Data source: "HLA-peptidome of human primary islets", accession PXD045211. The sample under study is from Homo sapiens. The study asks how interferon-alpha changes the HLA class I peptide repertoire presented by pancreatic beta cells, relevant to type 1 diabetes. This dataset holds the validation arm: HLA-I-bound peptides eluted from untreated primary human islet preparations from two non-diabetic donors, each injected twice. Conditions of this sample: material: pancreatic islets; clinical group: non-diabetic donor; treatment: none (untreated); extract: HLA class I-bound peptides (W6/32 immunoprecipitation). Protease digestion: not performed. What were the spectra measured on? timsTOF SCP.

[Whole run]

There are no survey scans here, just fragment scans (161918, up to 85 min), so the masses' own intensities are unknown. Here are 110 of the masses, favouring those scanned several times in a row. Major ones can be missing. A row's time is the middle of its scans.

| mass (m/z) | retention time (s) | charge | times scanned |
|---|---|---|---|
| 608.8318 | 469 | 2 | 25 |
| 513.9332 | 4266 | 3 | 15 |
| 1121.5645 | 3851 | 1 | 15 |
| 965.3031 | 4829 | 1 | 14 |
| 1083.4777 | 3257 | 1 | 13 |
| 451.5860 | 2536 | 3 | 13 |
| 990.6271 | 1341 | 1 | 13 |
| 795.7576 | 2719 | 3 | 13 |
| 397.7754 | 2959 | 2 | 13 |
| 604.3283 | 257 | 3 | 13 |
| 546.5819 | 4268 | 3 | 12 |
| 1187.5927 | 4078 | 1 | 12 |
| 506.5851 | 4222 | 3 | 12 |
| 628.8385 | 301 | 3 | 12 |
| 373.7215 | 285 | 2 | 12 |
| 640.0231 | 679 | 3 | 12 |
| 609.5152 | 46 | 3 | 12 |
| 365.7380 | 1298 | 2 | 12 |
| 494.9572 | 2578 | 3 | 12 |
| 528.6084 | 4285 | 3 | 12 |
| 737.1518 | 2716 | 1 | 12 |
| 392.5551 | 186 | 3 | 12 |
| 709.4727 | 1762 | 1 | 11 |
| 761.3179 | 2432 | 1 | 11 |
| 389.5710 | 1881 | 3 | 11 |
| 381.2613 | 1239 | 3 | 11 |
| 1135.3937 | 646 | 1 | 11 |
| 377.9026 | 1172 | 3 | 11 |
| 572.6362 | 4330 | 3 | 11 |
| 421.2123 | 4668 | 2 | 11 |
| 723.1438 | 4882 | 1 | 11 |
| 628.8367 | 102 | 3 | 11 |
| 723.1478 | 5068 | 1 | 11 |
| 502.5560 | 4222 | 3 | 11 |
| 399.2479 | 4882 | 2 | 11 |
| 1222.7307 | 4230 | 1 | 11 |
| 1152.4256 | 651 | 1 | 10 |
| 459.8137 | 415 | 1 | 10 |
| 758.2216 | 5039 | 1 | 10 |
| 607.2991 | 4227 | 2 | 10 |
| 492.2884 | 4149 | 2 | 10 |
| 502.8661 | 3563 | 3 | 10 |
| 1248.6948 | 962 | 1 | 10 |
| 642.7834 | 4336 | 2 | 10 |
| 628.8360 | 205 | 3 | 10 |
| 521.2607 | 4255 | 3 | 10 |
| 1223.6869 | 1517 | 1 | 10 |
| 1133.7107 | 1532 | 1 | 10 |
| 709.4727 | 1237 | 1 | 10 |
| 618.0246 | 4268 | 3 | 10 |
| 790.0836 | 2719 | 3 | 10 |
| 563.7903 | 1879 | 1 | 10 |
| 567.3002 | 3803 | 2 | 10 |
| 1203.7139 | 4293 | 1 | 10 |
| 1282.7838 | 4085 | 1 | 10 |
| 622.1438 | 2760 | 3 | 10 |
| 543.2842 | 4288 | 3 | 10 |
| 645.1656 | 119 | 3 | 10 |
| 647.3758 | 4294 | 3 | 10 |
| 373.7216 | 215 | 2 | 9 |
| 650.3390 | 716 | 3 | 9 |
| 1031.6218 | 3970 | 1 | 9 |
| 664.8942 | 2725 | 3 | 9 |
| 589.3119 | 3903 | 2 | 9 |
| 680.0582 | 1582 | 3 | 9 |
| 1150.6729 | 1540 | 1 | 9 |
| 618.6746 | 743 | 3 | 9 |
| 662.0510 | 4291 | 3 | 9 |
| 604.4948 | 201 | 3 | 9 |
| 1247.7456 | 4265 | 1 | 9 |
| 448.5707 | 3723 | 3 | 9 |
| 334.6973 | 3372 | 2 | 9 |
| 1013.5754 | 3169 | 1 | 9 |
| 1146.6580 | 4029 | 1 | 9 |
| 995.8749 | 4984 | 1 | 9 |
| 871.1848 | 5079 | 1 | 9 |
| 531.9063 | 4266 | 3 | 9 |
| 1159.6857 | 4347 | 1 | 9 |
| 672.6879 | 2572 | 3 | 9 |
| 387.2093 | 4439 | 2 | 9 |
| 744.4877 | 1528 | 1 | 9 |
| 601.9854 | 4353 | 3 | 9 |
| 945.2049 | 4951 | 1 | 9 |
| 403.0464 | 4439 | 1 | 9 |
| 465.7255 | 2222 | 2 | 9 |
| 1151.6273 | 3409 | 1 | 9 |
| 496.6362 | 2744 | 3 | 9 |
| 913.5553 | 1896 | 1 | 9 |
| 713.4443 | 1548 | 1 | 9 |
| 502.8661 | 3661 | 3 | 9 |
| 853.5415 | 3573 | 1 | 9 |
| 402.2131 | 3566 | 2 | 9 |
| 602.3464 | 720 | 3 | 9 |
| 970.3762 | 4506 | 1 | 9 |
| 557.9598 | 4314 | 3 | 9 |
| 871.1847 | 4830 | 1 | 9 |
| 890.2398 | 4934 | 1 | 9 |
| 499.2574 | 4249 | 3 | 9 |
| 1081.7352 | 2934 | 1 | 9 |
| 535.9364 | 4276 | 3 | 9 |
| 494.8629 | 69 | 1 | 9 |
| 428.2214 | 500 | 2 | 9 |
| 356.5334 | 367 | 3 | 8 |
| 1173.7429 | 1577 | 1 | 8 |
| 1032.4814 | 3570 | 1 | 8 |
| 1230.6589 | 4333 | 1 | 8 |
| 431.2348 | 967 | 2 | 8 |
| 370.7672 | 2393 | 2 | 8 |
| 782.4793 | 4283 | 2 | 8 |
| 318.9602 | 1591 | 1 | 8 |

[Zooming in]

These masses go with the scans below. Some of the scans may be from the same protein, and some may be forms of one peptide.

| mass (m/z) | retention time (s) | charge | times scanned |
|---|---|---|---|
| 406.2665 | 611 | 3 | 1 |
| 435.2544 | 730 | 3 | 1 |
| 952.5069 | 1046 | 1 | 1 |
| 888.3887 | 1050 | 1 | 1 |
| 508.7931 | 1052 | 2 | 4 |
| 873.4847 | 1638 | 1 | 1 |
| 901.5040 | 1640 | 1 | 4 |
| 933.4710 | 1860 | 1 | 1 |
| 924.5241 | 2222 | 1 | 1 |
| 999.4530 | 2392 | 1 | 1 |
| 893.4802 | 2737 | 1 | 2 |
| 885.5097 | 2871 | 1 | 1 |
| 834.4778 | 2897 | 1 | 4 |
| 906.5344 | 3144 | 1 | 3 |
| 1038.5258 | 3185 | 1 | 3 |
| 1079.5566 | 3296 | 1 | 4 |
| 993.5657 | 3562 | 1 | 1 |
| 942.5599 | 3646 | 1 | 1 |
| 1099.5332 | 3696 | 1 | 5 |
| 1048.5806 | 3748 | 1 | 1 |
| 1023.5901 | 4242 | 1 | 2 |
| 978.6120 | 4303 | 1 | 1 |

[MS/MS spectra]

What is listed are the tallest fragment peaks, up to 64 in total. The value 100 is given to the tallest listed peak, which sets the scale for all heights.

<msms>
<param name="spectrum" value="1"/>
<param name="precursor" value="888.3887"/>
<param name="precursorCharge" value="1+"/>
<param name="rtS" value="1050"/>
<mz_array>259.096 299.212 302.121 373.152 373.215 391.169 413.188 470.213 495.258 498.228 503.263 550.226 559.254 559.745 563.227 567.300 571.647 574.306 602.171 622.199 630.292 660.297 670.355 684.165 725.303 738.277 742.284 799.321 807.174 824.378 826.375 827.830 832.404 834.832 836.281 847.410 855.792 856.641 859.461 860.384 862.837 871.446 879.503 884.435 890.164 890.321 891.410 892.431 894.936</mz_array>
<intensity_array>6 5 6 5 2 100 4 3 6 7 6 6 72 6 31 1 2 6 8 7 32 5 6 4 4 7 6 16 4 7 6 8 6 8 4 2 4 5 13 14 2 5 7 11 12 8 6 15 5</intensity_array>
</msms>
Candidate peptides:
1. EEAPAPM(+15.99)GA, probability 0.98
Source protein: Filamin-binding LIM protein 1 (FBLIM1, Q8WUP2)
Marked peaks:
y4: 391.169
y6: 559.254
y7: 630.292
b2: 259.096
b5: 498.228
b7: 742.284
b8: 799.321
y4-H2O: 373.152
y6-CH4SO: 495.258
p-CH4SO: 824.378
PM(+15.99)G internal: 302.121
PAPM(+15.99) internal: 413.188
PAPM(+15.99)G internal: 470.213

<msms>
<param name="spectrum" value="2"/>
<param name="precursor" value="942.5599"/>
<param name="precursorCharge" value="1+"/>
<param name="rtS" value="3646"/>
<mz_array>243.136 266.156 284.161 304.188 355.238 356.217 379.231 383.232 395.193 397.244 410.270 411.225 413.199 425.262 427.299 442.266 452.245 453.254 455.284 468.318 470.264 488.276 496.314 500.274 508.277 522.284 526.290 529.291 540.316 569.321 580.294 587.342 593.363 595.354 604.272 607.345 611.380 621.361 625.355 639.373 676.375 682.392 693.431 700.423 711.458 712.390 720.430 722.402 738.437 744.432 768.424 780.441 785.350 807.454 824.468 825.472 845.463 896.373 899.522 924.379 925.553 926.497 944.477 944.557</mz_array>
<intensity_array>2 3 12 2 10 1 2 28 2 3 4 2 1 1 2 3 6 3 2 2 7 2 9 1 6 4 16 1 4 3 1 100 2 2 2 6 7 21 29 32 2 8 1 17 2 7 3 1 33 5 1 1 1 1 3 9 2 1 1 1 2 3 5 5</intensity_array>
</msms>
Candidate peptides:
1. IEIPSVVSV, probability 0.99
Source protein: Zinc finger and BTB domain-containing protein 20 (ZBTB20, Q9HC78)
Marked peaks:
y3: 304.188
y6: 587.342
y7: 700.423
b2: 243.136
b3: 356.217
b5: 540.316
b6: 639.373
b7: 738.437
b8: 825.472
y6-H2O: 569.321
b5-H2O: 522.284
b6-H2O: 621.361
b7-H2O: 720.430
b8-H2O: 807.454
a6: 611.380
PSV internal: 284.161
PSVV internal: 383.232
IPSV internal: 397.244
PSVVS internal: 470.264

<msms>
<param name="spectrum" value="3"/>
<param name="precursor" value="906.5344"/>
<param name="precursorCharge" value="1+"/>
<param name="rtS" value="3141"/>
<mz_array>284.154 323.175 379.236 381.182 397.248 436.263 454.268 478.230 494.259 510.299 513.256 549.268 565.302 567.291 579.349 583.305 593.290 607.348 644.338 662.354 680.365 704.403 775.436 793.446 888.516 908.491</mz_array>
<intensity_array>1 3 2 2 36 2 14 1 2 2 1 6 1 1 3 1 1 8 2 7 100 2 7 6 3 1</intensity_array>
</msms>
Candidate peptides:
1. LLPEGPPAI, probability 0.99
Source protein: Homocysteine-responsive endoplasmic reticulum-resident ubiquitin-like domain member 1 protein (HERPUD1, Q15011)
Marked peaks:
y4: 397.248
y5: 454.268
y6: 583.305
y7: 680.365
y8: 793.446
b5: 510.299
b6: 607.348
b7: 704.403
b8: 775.436
y4-H2O: 379.236
y6-H2O: 565.302
y7-H2O: 662.354
a6: 579.349
p-H2O: 888.516
GPPA internal: 323.175
PEGP internal: 381.182
PEGPP internal: 478.230
PEGPPA internal: 549.268

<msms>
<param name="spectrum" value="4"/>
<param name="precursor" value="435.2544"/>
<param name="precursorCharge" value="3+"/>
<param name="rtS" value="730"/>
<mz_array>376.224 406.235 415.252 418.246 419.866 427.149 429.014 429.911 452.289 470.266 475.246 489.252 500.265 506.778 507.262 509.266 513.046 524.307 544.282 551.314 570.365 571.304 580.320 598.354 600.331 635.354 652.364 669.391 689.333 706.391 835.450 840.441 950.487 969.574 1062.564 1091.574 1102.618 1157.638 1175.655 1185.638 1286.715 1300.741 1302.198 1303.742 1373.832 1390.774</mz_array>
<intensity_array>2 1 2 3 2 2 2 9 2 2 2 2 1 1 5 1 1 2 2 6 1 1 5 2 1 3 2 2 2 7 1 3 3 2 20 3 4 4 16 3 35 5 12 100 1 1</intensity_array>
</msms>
Candidate peptides:
1. KLLNEAKMTQK, probability 0.99
Source protein: Laminin subunit alpha-3 (LAMA3, Q16787)
Marked peaks:
y3: 376.224
y4: 507.262
y5: 635.354
y6: 706.391
y7: 835.450
y8 2+: 475.246
y9: 1062.564
y10: 1175.655
b5: 598.354
b6: 669.391
b10: 1157.638
y4-H2O: 489.252
b4-NH3: 452.289
b6-NH3: 652.364
b9-NH3 2+: 506.778
a5: 570.365
p: 1303.742
LLNE internal: 470.266

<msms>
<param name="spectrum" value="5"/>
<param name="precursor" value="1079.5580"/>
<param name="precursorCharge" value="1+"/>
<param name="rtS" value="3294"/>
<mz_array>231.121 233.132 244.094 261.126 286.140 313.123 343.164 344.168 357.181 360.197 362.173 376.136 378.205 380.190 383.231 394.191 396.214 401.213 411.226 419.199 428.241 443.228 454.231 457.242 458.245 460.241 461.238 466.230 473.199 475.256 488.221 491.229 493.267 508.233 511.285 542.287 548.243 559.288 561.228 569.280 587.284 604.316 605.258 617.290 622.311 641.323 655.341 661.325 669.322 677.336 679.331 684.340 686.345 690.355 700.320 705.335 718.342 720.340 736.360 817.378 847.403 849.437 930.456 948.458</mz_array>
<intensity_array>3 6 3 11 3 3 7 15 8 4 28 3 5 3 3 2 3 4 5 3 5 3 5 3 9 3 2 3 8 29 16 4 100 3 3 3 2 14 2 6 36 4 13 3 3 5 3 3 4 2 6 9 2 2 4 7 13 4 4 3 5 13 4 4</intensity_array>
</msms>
Candidate peptides:
1. VMIGGEPYTL, probability 0.99
Source protein: Cell division control protein 42 homolog (CDC42, P60953)
Marked peaks:
y3: 396.214
y4: 493.267
y5: 622.311
y6: 679.331
y7: 736.360
y8: 849.437
b5: 458.245
b6: 587.284
b7: 684.340
b8: 847.403
b9: 948.458
y3-H2O: 378.205
y4-H2O: 475.256
y6-H2O: 661.325
y7-H2O: 718.342
b6-H2O: 569.280
a6: 559.288
PY-CO internal: 233.132
GGE internal: 244.094
PY internal: 261.126
IGGE internal: 357.181
PYT internal: 362.173

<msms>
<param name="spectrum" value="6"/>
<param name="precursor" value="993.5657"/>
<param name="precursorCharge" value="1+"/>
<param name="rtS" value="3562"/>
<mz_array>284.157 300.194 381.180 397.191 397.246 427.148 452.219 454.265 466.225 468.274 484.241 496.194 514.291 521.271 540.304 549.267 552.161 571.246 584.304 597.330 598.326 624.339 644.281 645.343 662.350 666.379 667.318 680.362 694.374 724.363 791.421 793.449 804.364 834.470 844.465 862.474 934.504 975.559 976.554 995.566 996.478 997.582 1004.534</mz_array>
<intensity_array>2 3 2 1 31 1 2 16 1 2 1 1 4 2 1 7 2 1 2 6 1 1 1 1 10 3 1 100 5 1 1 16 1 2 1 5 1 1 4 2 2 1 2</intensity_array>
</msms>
Relative to scan 3, the neutral mass is about 87.03 Da heavier. Recurring here: scan 3's y4, y5, y7 and y8. Moved by the same mass: that scan's b5 to 597.330 (b6 here), b6 to 694.374 (b7 here), b7 to 791.421 (b8 here), b8 to 862.474 (b9 here).
Candidate peptides:
1. SLLPEGPPAI, probability 0.99
Source protein: Homocysteine-responsive endoplasmic reticulum-resident ubiquitin-like domain member 1 protein (HERPUD1, Q15011)
Marked peaks:
y3: 300.194
y4: 397.246
y5: 454.265
y7: 680.362
y8: 793.449
b5: 540.304
b6: 597.330
b7: 694.374
b8: 791.421
b9: 862.474
y7-H2O: 662.350
b9-H2O: 844.465
a7: 666.379
a9: 834.470
p-H2O: 975.559
p-NH3: 976.554
PEGP internal: 381.180
PEGPPA internal: 549.267
b6 M+1: 598.326

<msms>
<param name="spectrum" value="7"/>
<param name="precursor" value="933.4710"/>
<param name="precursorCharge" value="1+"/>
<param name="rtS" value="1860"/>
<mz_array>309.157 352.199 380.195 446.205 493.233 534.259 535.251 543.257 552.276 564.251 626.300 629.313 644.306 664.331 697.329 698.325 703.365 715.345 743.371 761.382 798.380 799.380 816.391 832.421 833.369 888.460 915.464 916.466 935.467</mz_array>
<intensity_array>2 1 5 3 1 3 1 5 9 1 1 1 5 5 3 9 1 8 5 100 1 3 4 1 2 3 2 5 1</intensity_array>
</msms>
Candidate peptides:
1. TAPPNAYTV, probability 0.99
Source protein: Dolichyl-diphosphooligosaccharide--protein glycosyltransferase 48 kDa subunit (DDOST, P39656)
Marked peaks:
y6: 664.331
y7: 761.382
y8: 832.421
b6: 552.276
b7: 715.345
b8: 816.391
y7-H2O: 743.371
b6-NH3: 535.251
b7-H2O: 697.329
b7-NH3: 698.325
b8-H2O: 798.380
p-H2O: 915.464
PPN internal: 309.157
APPN internal: 380.195
PNAY internal: 446.205
PPNAY internal: 543.257
PPNAYT internal: 644.306

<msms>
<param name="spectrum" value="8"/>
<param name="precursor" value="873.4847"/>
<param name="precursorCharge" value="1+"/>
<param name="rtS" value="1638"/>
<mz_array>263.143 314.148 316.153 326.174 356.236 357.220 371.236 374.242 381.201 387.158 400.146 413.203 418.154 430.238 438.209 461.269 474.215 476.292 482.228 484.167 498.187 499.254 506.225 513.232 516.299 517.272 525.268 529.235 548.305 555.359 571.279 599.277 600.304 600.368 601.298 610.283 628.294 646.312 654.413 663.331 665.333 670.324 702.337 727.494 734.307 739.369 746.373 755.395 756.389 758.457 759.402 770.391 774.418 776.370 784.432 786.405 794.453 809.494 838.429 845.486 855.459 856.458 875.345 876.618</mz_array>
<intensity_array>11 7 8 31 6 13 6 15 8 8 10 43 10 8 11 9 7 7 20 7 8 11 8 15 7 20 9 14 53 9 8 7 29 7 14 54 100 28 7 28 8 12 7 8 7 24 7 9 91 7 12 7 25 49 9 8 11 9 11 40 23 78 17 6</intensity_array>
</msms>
Candidate peptides:
1. PLDSSQKV, probability 0.99
Source protein: Dual oxidase 1 (DUOX1, Q9NRD9) (or a close relative)
Marked peaks:
y3: 374.242
y4: 461.269
y5: 548.305
y6: 663.331
b3: 326.174
b4: 413.203
b6: 628.294
b7: 756.389
b5-H2O: 482.228
b6-H2O: 610.283
b7-NH3: 739.369
a6: 600.304
p-H2O: 855.459
LDS internal: 316.153
DSSQ internal: 418.154
a6 M+1: 601.298

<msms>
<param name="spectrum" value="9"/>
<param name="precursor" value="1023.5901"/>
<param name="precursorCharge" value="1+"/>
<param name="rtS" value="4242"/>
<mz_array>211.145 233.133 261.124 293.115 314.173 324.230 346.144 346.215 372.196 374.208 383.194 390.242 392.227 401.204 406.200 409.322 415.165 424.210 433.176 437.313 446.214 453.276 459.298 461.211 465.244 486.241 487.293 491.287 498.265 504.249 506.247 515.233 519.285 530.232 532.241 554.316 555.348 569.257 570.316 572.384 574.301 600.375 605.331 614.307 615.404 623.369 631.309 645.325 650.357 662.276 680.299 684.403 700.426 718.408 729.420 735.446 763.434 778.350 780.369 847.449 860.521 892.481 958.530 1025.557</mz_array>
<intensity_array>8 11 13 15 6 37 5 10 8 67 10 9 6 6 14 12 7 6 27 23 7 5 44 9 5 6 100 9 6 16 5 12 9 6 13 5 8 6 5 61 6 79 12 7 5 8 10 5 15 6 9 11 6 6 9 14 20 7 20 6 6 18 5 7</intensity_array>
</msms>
Candidate peptides:
1. YPIILYEI, probability 0.99
Source protein: Jouberin (AHI1, Q8N157)
Marked peaks:
y3: 424.210
y7: 860.521
b2: 261.124
b3: 374.208
b4: 487.293
b5: 600.375
b6: 763.434
b7: 892.481
y3-H2O: 406.200
y4-H2O: 519.285
a2: 233.133
a3: 346.215
a4: 459.298
a5: 572.384
a6: 735.446
PII internal: 324.230
ILY internal: 390.242
PIIL internal: 437.313
PIILYE internal: 729.420

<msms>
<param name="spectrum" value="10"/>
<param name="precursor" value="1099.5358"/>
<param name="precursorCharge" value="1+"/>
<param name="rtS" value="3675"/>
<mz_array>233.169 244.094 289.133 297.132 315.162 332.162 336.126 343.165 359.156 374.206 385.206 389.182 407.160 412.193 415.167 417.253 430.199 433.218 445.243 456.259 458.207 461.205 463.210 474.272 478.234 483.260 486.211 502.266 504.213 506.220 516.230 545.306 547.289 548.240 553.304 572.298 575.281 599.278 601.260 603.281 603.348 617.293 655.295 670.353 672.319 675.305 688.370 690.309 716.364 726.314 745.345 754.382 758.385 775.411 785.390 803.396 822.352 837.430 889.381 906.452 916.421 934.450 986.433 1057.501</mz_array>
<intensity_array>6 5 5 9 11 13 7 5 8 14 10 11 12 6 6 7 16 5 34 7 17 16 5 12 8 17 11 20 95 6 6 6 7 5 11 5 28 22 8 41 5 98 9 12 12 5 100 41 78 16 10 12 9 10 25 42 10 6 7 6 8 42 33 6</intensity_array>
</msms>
Candidate peptides:
1. LPYAGDVSMF, probability 0.90
Source protein: Plasminogen activator inhibitor 2 (SERPINB2, P05120)
Marked peaks:
y2: 297.132
y7: 726.314
y8: 889.381
y9: 986.433
b3: 374.206
b4: 445.243
b5: 502.266
b6: 617.293
b7: 716.364
b8: 803.396
b9: 934.450
b6-H2O: 599.278
b8-H2O: 785.390
b9-H2O: 916.421
a4: 417.253
a5: 474.272
a7: 688.370
a8: 775.411
a9: 906.452
AGD internal: 244.094
PYA internal: 332.162
AGDV internal: 343.165
GDVS internal: 359.156
PYAG internal: 389.182
YAGD internal: 407.160
PYAGD internal: 504.213
PYAGDV internal: 603.281

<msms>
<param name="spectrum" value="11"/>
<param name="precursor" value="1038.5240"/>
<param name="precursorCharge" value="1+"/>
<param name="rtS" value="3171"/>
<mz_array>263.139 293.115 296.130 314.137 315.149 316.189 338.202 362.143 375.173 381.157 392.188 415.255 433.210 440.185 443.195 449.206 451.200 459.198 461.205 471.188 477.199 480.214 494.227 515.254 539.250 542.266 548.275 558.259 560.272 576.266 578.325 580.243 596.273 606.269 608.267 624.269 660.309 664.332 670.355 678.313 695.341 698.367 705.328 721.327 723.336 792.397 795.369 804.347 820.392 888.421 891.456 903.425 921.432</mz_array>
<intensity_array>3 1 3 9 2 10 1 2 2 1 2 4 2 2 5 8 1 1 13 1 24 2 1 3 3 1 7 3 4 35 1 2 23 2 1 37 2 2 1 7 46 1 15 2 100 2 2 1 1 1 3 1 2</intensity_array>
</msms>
Candidate peptides:
1. FPSEYVPTV, probability 0.99
Source protein: Cell division control protein 42 homolog (CDC42, P60953)
Marked peaks:
y3: 316.189
y4: 415.255
y5: 578.325
y8: 891.456
b4: 461.205
b5: 624.269
b6: 723.336
b7: 820.392
b8: 921.432
b4-H2O: 443.195
b5-H2O: 606.269
b6-H2O: 705.328
b8-H2O: 903.425
a4: 433.210
a5: 596.273
a6: 695.341
a7: 792.397
YV internal: 263.139
EY internal: 293.115
PSE-H2O internal: 296.130
PSE internal: 314.137
EYV internal: 392.188
PSEY internal: 477.199
PSEYV internal: 576.266

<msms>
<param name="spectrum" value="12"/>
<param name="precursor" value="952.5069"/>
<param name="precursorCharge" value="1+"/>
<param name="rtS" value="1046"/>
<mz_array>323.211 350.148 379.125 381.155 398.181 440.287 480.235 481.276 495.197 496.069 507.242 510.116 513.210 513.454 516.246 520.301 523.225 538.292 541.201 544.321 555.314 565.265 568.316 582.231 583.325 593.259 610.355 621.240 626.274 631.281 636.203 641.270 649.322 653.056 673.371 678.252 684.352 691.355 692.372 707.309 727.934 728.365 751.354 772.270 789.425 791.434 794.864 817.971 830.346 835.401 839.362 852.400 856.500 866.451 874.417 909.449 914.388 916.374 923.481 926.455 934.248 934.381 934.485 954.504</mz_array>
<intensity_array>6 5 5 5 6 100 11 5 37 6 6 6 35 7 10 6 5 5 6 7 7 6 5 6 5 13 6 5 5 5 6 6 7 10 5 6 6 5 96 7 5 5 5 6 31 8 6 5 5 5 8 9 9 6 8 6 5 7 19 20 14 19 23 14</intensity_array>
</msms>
Candidate peptides:
1. YPHDPPKV, probability 0.99
Source protein: NEDD8-conjugating enzyme Ubc12 (UBE2M, P61081)
Marked peaks:
y4: 440.287
y5: 555.314
y6: 692.372
y7: 789.425
b3: 398.181
b4: 513.210
b6: 707.309
b7: 835.401
y5-NH3: 538.292
b4-H2O: 495.197
p-H2O: 934.485
PPK internal: 323.211
PHD internal: 350.148

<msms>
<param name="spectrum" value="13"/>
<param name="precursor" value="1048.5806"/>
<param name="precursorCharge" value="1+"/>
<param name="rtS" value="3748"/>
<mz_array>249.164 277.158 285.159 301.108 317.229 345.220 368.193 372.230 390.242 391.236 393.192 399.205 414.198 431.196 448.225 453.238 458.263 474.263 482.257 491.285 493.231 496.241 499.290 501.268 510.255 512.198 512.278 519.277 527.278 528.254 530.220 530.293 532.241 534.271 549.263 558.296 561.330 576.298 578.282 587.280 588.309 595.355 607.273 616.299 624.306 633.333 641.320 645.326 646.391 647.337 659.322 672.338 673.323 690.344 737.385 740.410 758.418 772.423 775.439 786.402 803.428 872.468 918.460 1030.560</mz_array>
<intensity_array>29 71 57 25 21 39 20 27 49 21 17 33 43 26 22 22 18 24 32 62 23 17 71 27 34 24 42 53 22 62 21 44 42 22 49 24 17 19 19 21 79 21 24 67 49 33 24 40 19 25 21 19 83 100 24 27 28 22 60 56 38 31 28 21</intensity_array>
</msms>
Candidate peptides:
1. YLLENGLNL, probability 0.99
Source protein: Protein transport protein Sec24C (SEC24C, P53992)
Marked peaks:
y5: 530.293
y6: 659.322
y7: 772.423
b2: 277.158
b3: 390.242
b4: 519.277
b5: 633.333
b6: 690.344
b7: 803.428
y6-H2O: 641.320
b4-H2O: 501.268
b5-NH3: 616.299
b6-H2O: 672.338
b6-NH3: 673.323
b7-NH3: 786.402
a2: 249.164
a4: 491.285
a7: 775.439
p-H2O: 1030.560
NGL internal: 285.159
NGLN internal: 399.205
LENG internal: 414.198

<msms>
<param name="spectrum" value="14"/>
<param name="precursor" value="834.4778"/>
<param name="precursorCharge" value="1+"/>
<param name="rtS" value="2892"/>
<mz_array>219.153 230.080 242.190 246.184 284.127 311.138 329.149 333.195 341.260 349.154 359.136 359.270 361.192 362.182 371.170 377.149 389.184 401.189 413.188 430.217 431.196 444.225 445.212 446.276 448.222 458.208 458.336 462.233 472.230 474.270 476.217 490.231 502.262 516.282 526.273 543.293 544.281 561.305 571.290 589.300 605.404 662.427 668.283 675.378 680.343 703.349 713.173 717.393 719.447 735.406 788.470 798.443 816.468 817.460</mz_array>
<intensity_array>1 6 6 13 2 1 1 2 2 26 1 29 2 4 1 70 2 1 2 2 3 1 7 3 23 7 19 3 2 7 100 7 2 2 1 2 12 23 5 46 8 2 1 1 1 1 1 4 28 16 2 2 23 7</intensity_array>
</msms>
Candidate peptides:
1. DGGFVLKV, probability 0.98
Source protein: Obscurin-like protein 1 (OBSL1, O75147)
Marked peaks:
y2: 246.184
y3: 359.270
y4: 458.336
y5: 605.404
y6: 662.427
y7: 719.447
b3: 230.080
b4: 377.149
b5: 476.217
b6: 589.300
b7: 717.393
y3-H2O: 341.260
b4-H2O: 359.136
b5-H2O: 458.208
b6-H2O: 571.290
a4: 349.154
a5: 448.222
a6: 561.305
p-H2O: 816.468
p-NH3: 817.460
LK internal: 242.190
GGFV internal: 361.192

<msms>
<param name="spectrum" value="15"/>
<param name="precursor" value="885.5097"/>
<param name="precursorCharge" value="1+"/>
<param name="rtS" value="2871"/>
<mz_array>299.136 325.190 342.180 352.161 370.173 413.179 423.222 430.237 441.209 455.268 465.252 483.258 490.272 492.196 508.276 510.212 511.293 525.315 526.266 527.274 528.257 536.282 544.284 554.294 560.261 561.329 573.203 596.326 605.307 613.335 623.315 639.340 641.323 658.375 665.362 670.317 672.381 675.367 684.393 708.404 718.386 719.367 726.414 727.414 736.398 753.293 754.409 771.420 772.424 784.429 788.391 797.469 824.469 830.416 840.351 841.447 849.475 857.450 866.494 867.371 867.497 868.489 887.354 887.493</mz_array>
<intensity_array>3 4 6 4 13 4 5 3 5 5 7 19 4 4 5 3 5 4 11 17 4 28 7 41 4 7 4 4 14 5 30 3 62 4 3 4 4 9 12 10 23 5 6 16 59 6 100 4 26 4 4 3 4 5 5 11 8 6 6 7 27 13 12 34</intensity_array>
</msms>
Candidate peptides:
1. LPNGTASLI, probability 0.99
Source protein: Intersectin-2 (ITSN2, Q9NZM3)
Marked peaks:
y6: 561.329
y7: 675.367
y8: 772.424
b3: 325.190
b5: 483.258
b6: 554.294
b7: 641.323
b8: 754.409
b5-H2O: 465.252
b6-H2O: 536.282
b7-H2O: 623.315
b8-H2O: 736.398
a5: 455.268
a7: 613.335
a8: 726.414
p-H2O: 867.497
p-NH3: 868.489
PNGT internal: 370.173
PNGTA internal: 441.209

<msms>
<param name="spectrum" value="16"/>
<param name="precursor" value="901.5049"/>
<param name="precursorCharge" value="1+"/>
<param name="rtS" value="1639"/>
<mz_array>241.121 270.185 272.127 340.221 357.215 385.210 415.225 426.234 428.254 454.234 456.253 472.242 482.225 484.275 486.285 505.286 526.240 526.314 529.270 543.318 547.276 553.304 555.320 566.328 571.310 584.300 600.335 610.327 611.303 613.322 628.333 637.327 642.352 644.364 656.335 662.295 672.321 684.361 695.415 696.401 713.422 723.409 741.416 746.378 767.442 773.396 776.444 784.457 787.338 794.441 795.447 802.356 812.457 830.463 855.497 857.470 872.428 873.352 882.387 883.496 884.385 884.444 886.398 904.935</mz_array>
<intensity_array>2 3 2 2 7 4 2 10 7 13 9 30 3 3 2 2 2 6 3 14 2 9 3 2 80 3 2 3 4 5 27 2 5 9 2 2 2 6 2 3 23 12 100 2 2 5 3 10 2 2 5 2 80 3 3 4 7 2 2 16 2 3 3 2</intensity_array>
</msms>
Candidate peptides:
1. KEVDVGLAA, probability 0.99
Source protein: Delta(3,5)-Delta(2,4)-dienoyl-CoA isomerase, mitochondrial (ECH1, Q13011)
Marked peaks:
y7: 644.364
b3: 357.215
b4: 472.242
b5: 571.310
b6: 628.333
b7: 741.416
b8: 812.457
b4-H2O: 454.234
b5-H2O: 553.304
b6-H2O: 610.327
b6-NH3: 611.303
b7-H2O: 723.409
b8-H2O: 794.441
a5: 543.318
a6: 600.335
a7: 713.422
a8: 784.457
p-H2O: 883.496
VGL internal: 270.185
DVG internal: 272.127
DVGL internal: 385.210

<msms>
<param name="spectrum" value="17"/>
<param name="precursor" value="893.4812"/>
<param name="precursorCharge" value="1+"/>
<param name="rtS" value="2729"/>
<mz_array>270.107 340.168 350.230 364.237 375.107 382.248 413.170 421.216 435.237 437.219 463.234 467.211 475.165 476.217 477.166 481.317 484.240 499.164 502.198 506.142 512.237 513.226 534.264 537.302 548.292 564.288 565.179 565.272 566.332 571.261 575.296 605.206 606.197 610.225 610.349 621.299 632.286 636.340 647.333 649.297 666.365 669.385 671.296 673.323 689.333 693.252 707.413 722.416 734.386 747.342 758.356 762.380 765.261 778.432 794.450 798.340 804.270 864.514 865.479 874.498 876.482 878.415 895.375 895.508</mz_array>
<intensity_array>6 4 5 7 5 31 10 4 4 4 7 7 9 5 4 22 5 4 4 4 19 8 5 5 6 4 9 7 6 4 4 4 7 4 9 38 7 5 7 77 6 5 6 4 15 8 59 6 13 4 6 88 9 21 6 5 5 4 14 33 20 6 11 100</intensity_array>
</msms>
Candidate peptides:
1. DAPEVHLL, probability 0.99
Source protein: Sodium-dependent phosphate transporter 2 (SLC20A2, Q08357)
Marked peaks:
y3: 382.248
y4: 481.317
y5: 610.349
y6: 707.413
b4: 413.170
b5: 512.237
b6: 649.297
b7: 762.380
y3-H2O: 364.237
a5: 484.240
a6: 621.299
a7: 734.386
PEVH internal: 463.234

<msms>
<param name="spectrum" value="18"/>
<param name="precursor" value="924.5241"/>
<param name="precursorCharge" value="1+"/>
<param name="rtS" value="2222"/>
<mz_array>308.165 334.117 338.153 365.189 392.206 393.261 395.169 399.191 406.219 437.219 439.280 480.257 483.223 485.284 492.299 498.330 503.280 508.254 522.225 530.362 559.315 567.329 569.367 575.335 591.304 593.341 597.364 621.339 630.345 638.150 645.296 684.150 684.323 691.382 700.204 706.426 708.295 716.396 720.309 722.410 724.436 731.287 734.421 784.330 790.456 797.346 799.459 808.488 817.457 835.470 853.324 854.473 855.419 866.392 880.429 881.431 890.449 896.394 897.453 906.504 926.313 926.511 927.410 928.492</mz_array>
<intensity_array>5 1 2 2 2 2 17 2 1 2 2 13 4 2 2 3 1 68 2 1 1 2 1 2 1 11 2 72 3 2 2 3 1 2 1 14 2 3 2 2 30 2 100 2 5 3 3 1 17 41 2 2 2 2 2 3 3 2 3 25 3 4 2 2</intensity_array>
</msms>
Candidate peptides:
1. AEHGLLLTA, probability 0.99
Source protein: Obscurin-like protein 1 (OBSL1, O75147)
Marked peaks:
y5: 530.362
y7: 724.436
b4: 395.169
b5: 508.254
b6: 621.339
b7: 734.421
b8: 835.470
y6-H2O: 569.367
y7-H2O: 706.426
b8-H2O: 817.457
a5: 480.257
a6: 593.341
p-H2O: 906.504
EHGL internal: 437.219

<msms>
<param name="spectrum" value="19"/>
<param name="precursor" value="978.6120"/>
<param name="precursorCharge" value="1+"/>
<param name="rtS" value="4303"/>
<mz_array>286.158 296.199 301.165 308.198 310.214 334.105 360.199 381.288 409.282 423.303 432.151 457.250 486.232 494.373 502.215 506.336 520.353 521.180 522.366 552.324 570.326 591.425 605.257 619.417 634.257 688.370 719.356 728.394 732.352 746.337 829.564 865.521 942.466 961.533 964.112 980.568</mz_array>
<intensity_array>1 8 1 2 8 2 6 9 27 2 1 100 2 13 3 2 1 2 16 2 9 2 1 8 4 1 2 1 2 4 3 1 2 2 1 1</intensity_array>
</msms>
Candidate peptides:
1. LPVVLPPIM, probability 0.99
Source protein: Intersectin-2 (ITSN2, Q9NZM3)
Marked peaks:
y3: 360.199
y4: 457.250
y5: 570.326
y8: 865.521
b3: 310.214
b4: 409.282
b5: 522.366
b6: 619.417
b8: 829.564
a4: 381.288
a5: 494.373
a6: 591.425
PVV internal: 296.199
LPP internal: 308.198
PVVLP internal: 506.336

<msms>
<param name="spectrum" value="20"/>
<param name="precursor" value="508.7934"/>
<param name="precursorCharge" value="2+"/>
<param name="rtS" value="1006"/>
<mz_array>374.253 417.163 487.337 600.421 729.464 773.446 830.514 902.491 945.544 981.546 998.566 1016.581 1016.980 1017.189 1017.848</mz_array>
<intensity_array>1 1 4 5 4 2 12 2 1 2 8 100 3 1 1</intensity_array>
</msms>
Candidate peptides:
1. GETEILRKA, probability 0.95
Source protein: General transcription factor II-I repeat domain-containing protein 2A (GTF2IRD2, Q86UP8) (or a close relative)
Marked peaks:
y3: 374.253
y4: 487.337
y5: 600.421
y6: 729.464
y7: 830.514
b4: 417.163
p: 1016.581

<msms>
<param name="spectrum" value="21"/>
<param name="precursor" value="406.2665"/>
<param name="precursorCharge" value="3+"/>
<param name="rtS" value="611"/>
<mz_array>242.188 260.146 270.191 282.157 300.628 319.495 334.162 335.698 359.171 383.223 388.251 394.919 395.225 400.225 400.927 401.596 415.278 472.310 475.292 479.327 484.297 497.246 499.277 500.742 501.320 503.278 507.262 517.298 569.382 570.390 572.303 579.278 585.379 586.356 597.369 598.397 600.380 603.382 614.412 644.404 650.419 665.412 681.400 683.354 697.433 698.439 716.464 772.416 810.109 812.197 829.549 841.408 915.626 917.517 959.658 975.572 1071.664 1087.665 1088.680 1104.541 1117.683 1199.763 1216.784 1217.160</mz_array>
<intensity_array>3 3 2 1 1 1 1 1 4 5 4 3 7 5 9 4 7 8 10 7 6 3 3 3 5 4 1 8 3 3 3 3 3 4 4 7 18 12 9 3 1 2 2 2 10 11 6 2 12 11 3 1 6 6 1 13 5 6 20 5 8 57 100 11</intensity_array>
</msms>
Candidate peptides:
1. KMKIIKSLQK, probability 0.99
Source protein: Calcium-transporting ATPase type 2C member 1 (ATP2C1, P98194)
Marked peaks:
y4: 475.292
y5: 603.382
y6: 716.464
y8 2+: 479.327
y9: 1088.680
b2: 260.146
b3: 388.251
b4: 501.320
b5: 614.412
b7: 829.549
b7 2+: 415.278
y5-H2O: 585.379
y5-NH3: 586.356
y6-H2O: 698.439
y9-NH3: 1071.664
b4-NH3: 484.297
b5-NH3: 597.369
p: 1216.784

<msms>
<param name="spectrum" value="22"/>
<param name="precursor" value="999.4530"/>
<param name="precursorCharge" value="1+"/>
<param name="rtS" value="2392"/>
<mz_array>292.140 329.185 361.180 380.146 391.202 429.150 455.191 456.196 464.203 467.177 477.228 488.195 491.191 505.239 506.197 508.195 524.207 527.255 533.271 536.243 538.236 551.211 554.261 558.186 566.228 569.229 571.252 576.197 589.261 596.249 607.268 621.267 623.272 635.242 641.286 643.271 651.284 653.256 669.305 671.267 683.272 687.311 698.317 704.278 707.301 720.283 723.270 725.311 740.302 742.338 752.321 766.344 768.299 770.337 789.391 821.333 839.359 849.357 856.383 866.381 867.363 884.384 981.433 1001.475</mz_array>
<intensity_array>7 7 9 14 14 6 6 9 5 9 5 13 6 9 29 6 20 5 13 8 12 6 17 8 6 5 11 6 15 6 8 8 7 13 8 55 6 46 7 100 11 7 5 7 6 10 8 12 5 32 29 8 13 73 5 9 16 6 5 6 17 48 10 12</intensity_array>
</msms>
Candidate peptides:
1. SEYSGFVNP, probability 0.99
Source protein: AP-1 complex-associated regulatory protein (AP1AR, Q63HQ0)
Marked peaks:
y3: 329.185
y5: 533.271
b3: 380.146
b4: 467.177
b5: 524.207
b6: 671.267
b7: 770.337
b8: 884.384
y7-NH3: 766.344
b5-H2O: 506.197
b6-H2O: 653.256
b7-H2O: 752.321
b8-H2O: 866.381
b8-NH3: 867.363
a6: 643.271
a7: 742.338
a8: 856.383
p-H2O: 981.433
SGFV internal: 391.202
YSGF internal: 455.191

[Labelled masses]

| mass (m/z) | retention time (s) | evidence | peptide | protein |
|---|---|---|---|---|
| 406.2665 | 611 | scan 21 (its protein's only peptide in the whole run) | KMKIIKSLQK | ATP2C1 (rests on one peptide) |
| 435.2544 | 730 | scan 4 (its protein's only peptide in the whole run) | KLLNEAKMTQK | LAMA3 (rests on one peptide) |
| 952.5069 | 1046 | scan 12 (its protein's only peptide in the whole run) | YPHDPPKV | UBE2M (rests on one peptide) |
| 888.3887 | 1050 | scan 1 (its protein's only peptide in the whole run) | EEAPAPM(+15.99)GA | FBLIM1 (rests on one peptide) |
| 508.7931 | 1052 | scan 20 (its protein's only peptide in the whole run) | GETEILRKA | GTF2IRD2 (or a close relative) (rests on one peptide) |
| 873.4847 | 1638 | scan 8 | PLDSSQKV | DUOX1 (or a close relative) |
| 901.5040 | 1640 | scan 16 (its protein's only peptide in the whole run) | KEVDVGLAA | ECH1 (rests on one peptide) |
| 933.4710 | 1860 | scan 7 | TAPPNAYTV | DDOST |
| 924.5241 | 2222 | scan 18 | AEHGLLLTA | OBSL1 |
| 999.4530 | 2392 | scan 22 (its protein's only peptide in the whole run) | SEYSGFVNP | AP1AR (rests on one peptide) |
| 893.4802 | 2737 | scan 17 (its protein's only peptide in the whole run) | DAPEVHLL | SLC20A2 (rests on one peptide) |
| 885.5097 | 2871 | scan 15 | LPNGTASLI | ITSN2 |
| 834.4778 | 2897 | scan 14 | DGGFVLKV | OBSL1 |
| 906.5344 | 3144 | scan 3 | LLPEGPPAI | HERPUD1 |
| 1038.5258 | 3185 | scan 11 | FPSEYVPTV | CDC42 |
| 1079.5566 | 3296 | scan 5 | VMIGGEPYTL | CDC42 |
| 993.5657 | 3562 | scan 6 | SLLPEGPPAI | HERPUD1 |
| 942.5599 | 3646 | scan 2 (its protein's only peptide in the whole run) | IEIPSVVSV | ZBTB20 (rests on one peptide) |
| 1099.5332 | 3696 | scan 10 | LPYAGDVSMF | SERPINB2 |
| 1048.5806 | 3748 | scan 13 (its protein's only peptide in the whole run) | YLLENGLNL | SEC24C (rests on one peptide) |
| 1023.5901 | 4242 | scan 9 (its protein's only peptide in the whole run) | YPIILYEI | AHI1 (rests on one peptide) |
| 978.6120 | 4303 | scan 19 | LPVVLPPIM | ITSN2 |

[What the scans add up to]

- Scans 3 and 6: 2 peptides of Homocysteine-responsive endoplasmic reticulum-resident ubiquitin-like domain member 1 protein (HERPUD1, Q15011). These scans cover residues 380-389 of its 391 residues.
- Scans 5 and 11: 2 peptides of Cell division control protein 42 homolog (CDC42, P60953). These scans cover residues 28-36 and 44-53 of its 191 residues.
- Scans 14 and 18: 2 peptides of Obscurin-like protein 1 (OBSL1, O75147). These scans cover residues 65-73 and 299-306 of its 1896 residues.
- Scans 15 and 19: 2 peptides of Intersectin-2 (ITSN2, Q9NZM3). These scans cover residues 95-103 and 167-175 of its 1697 residues.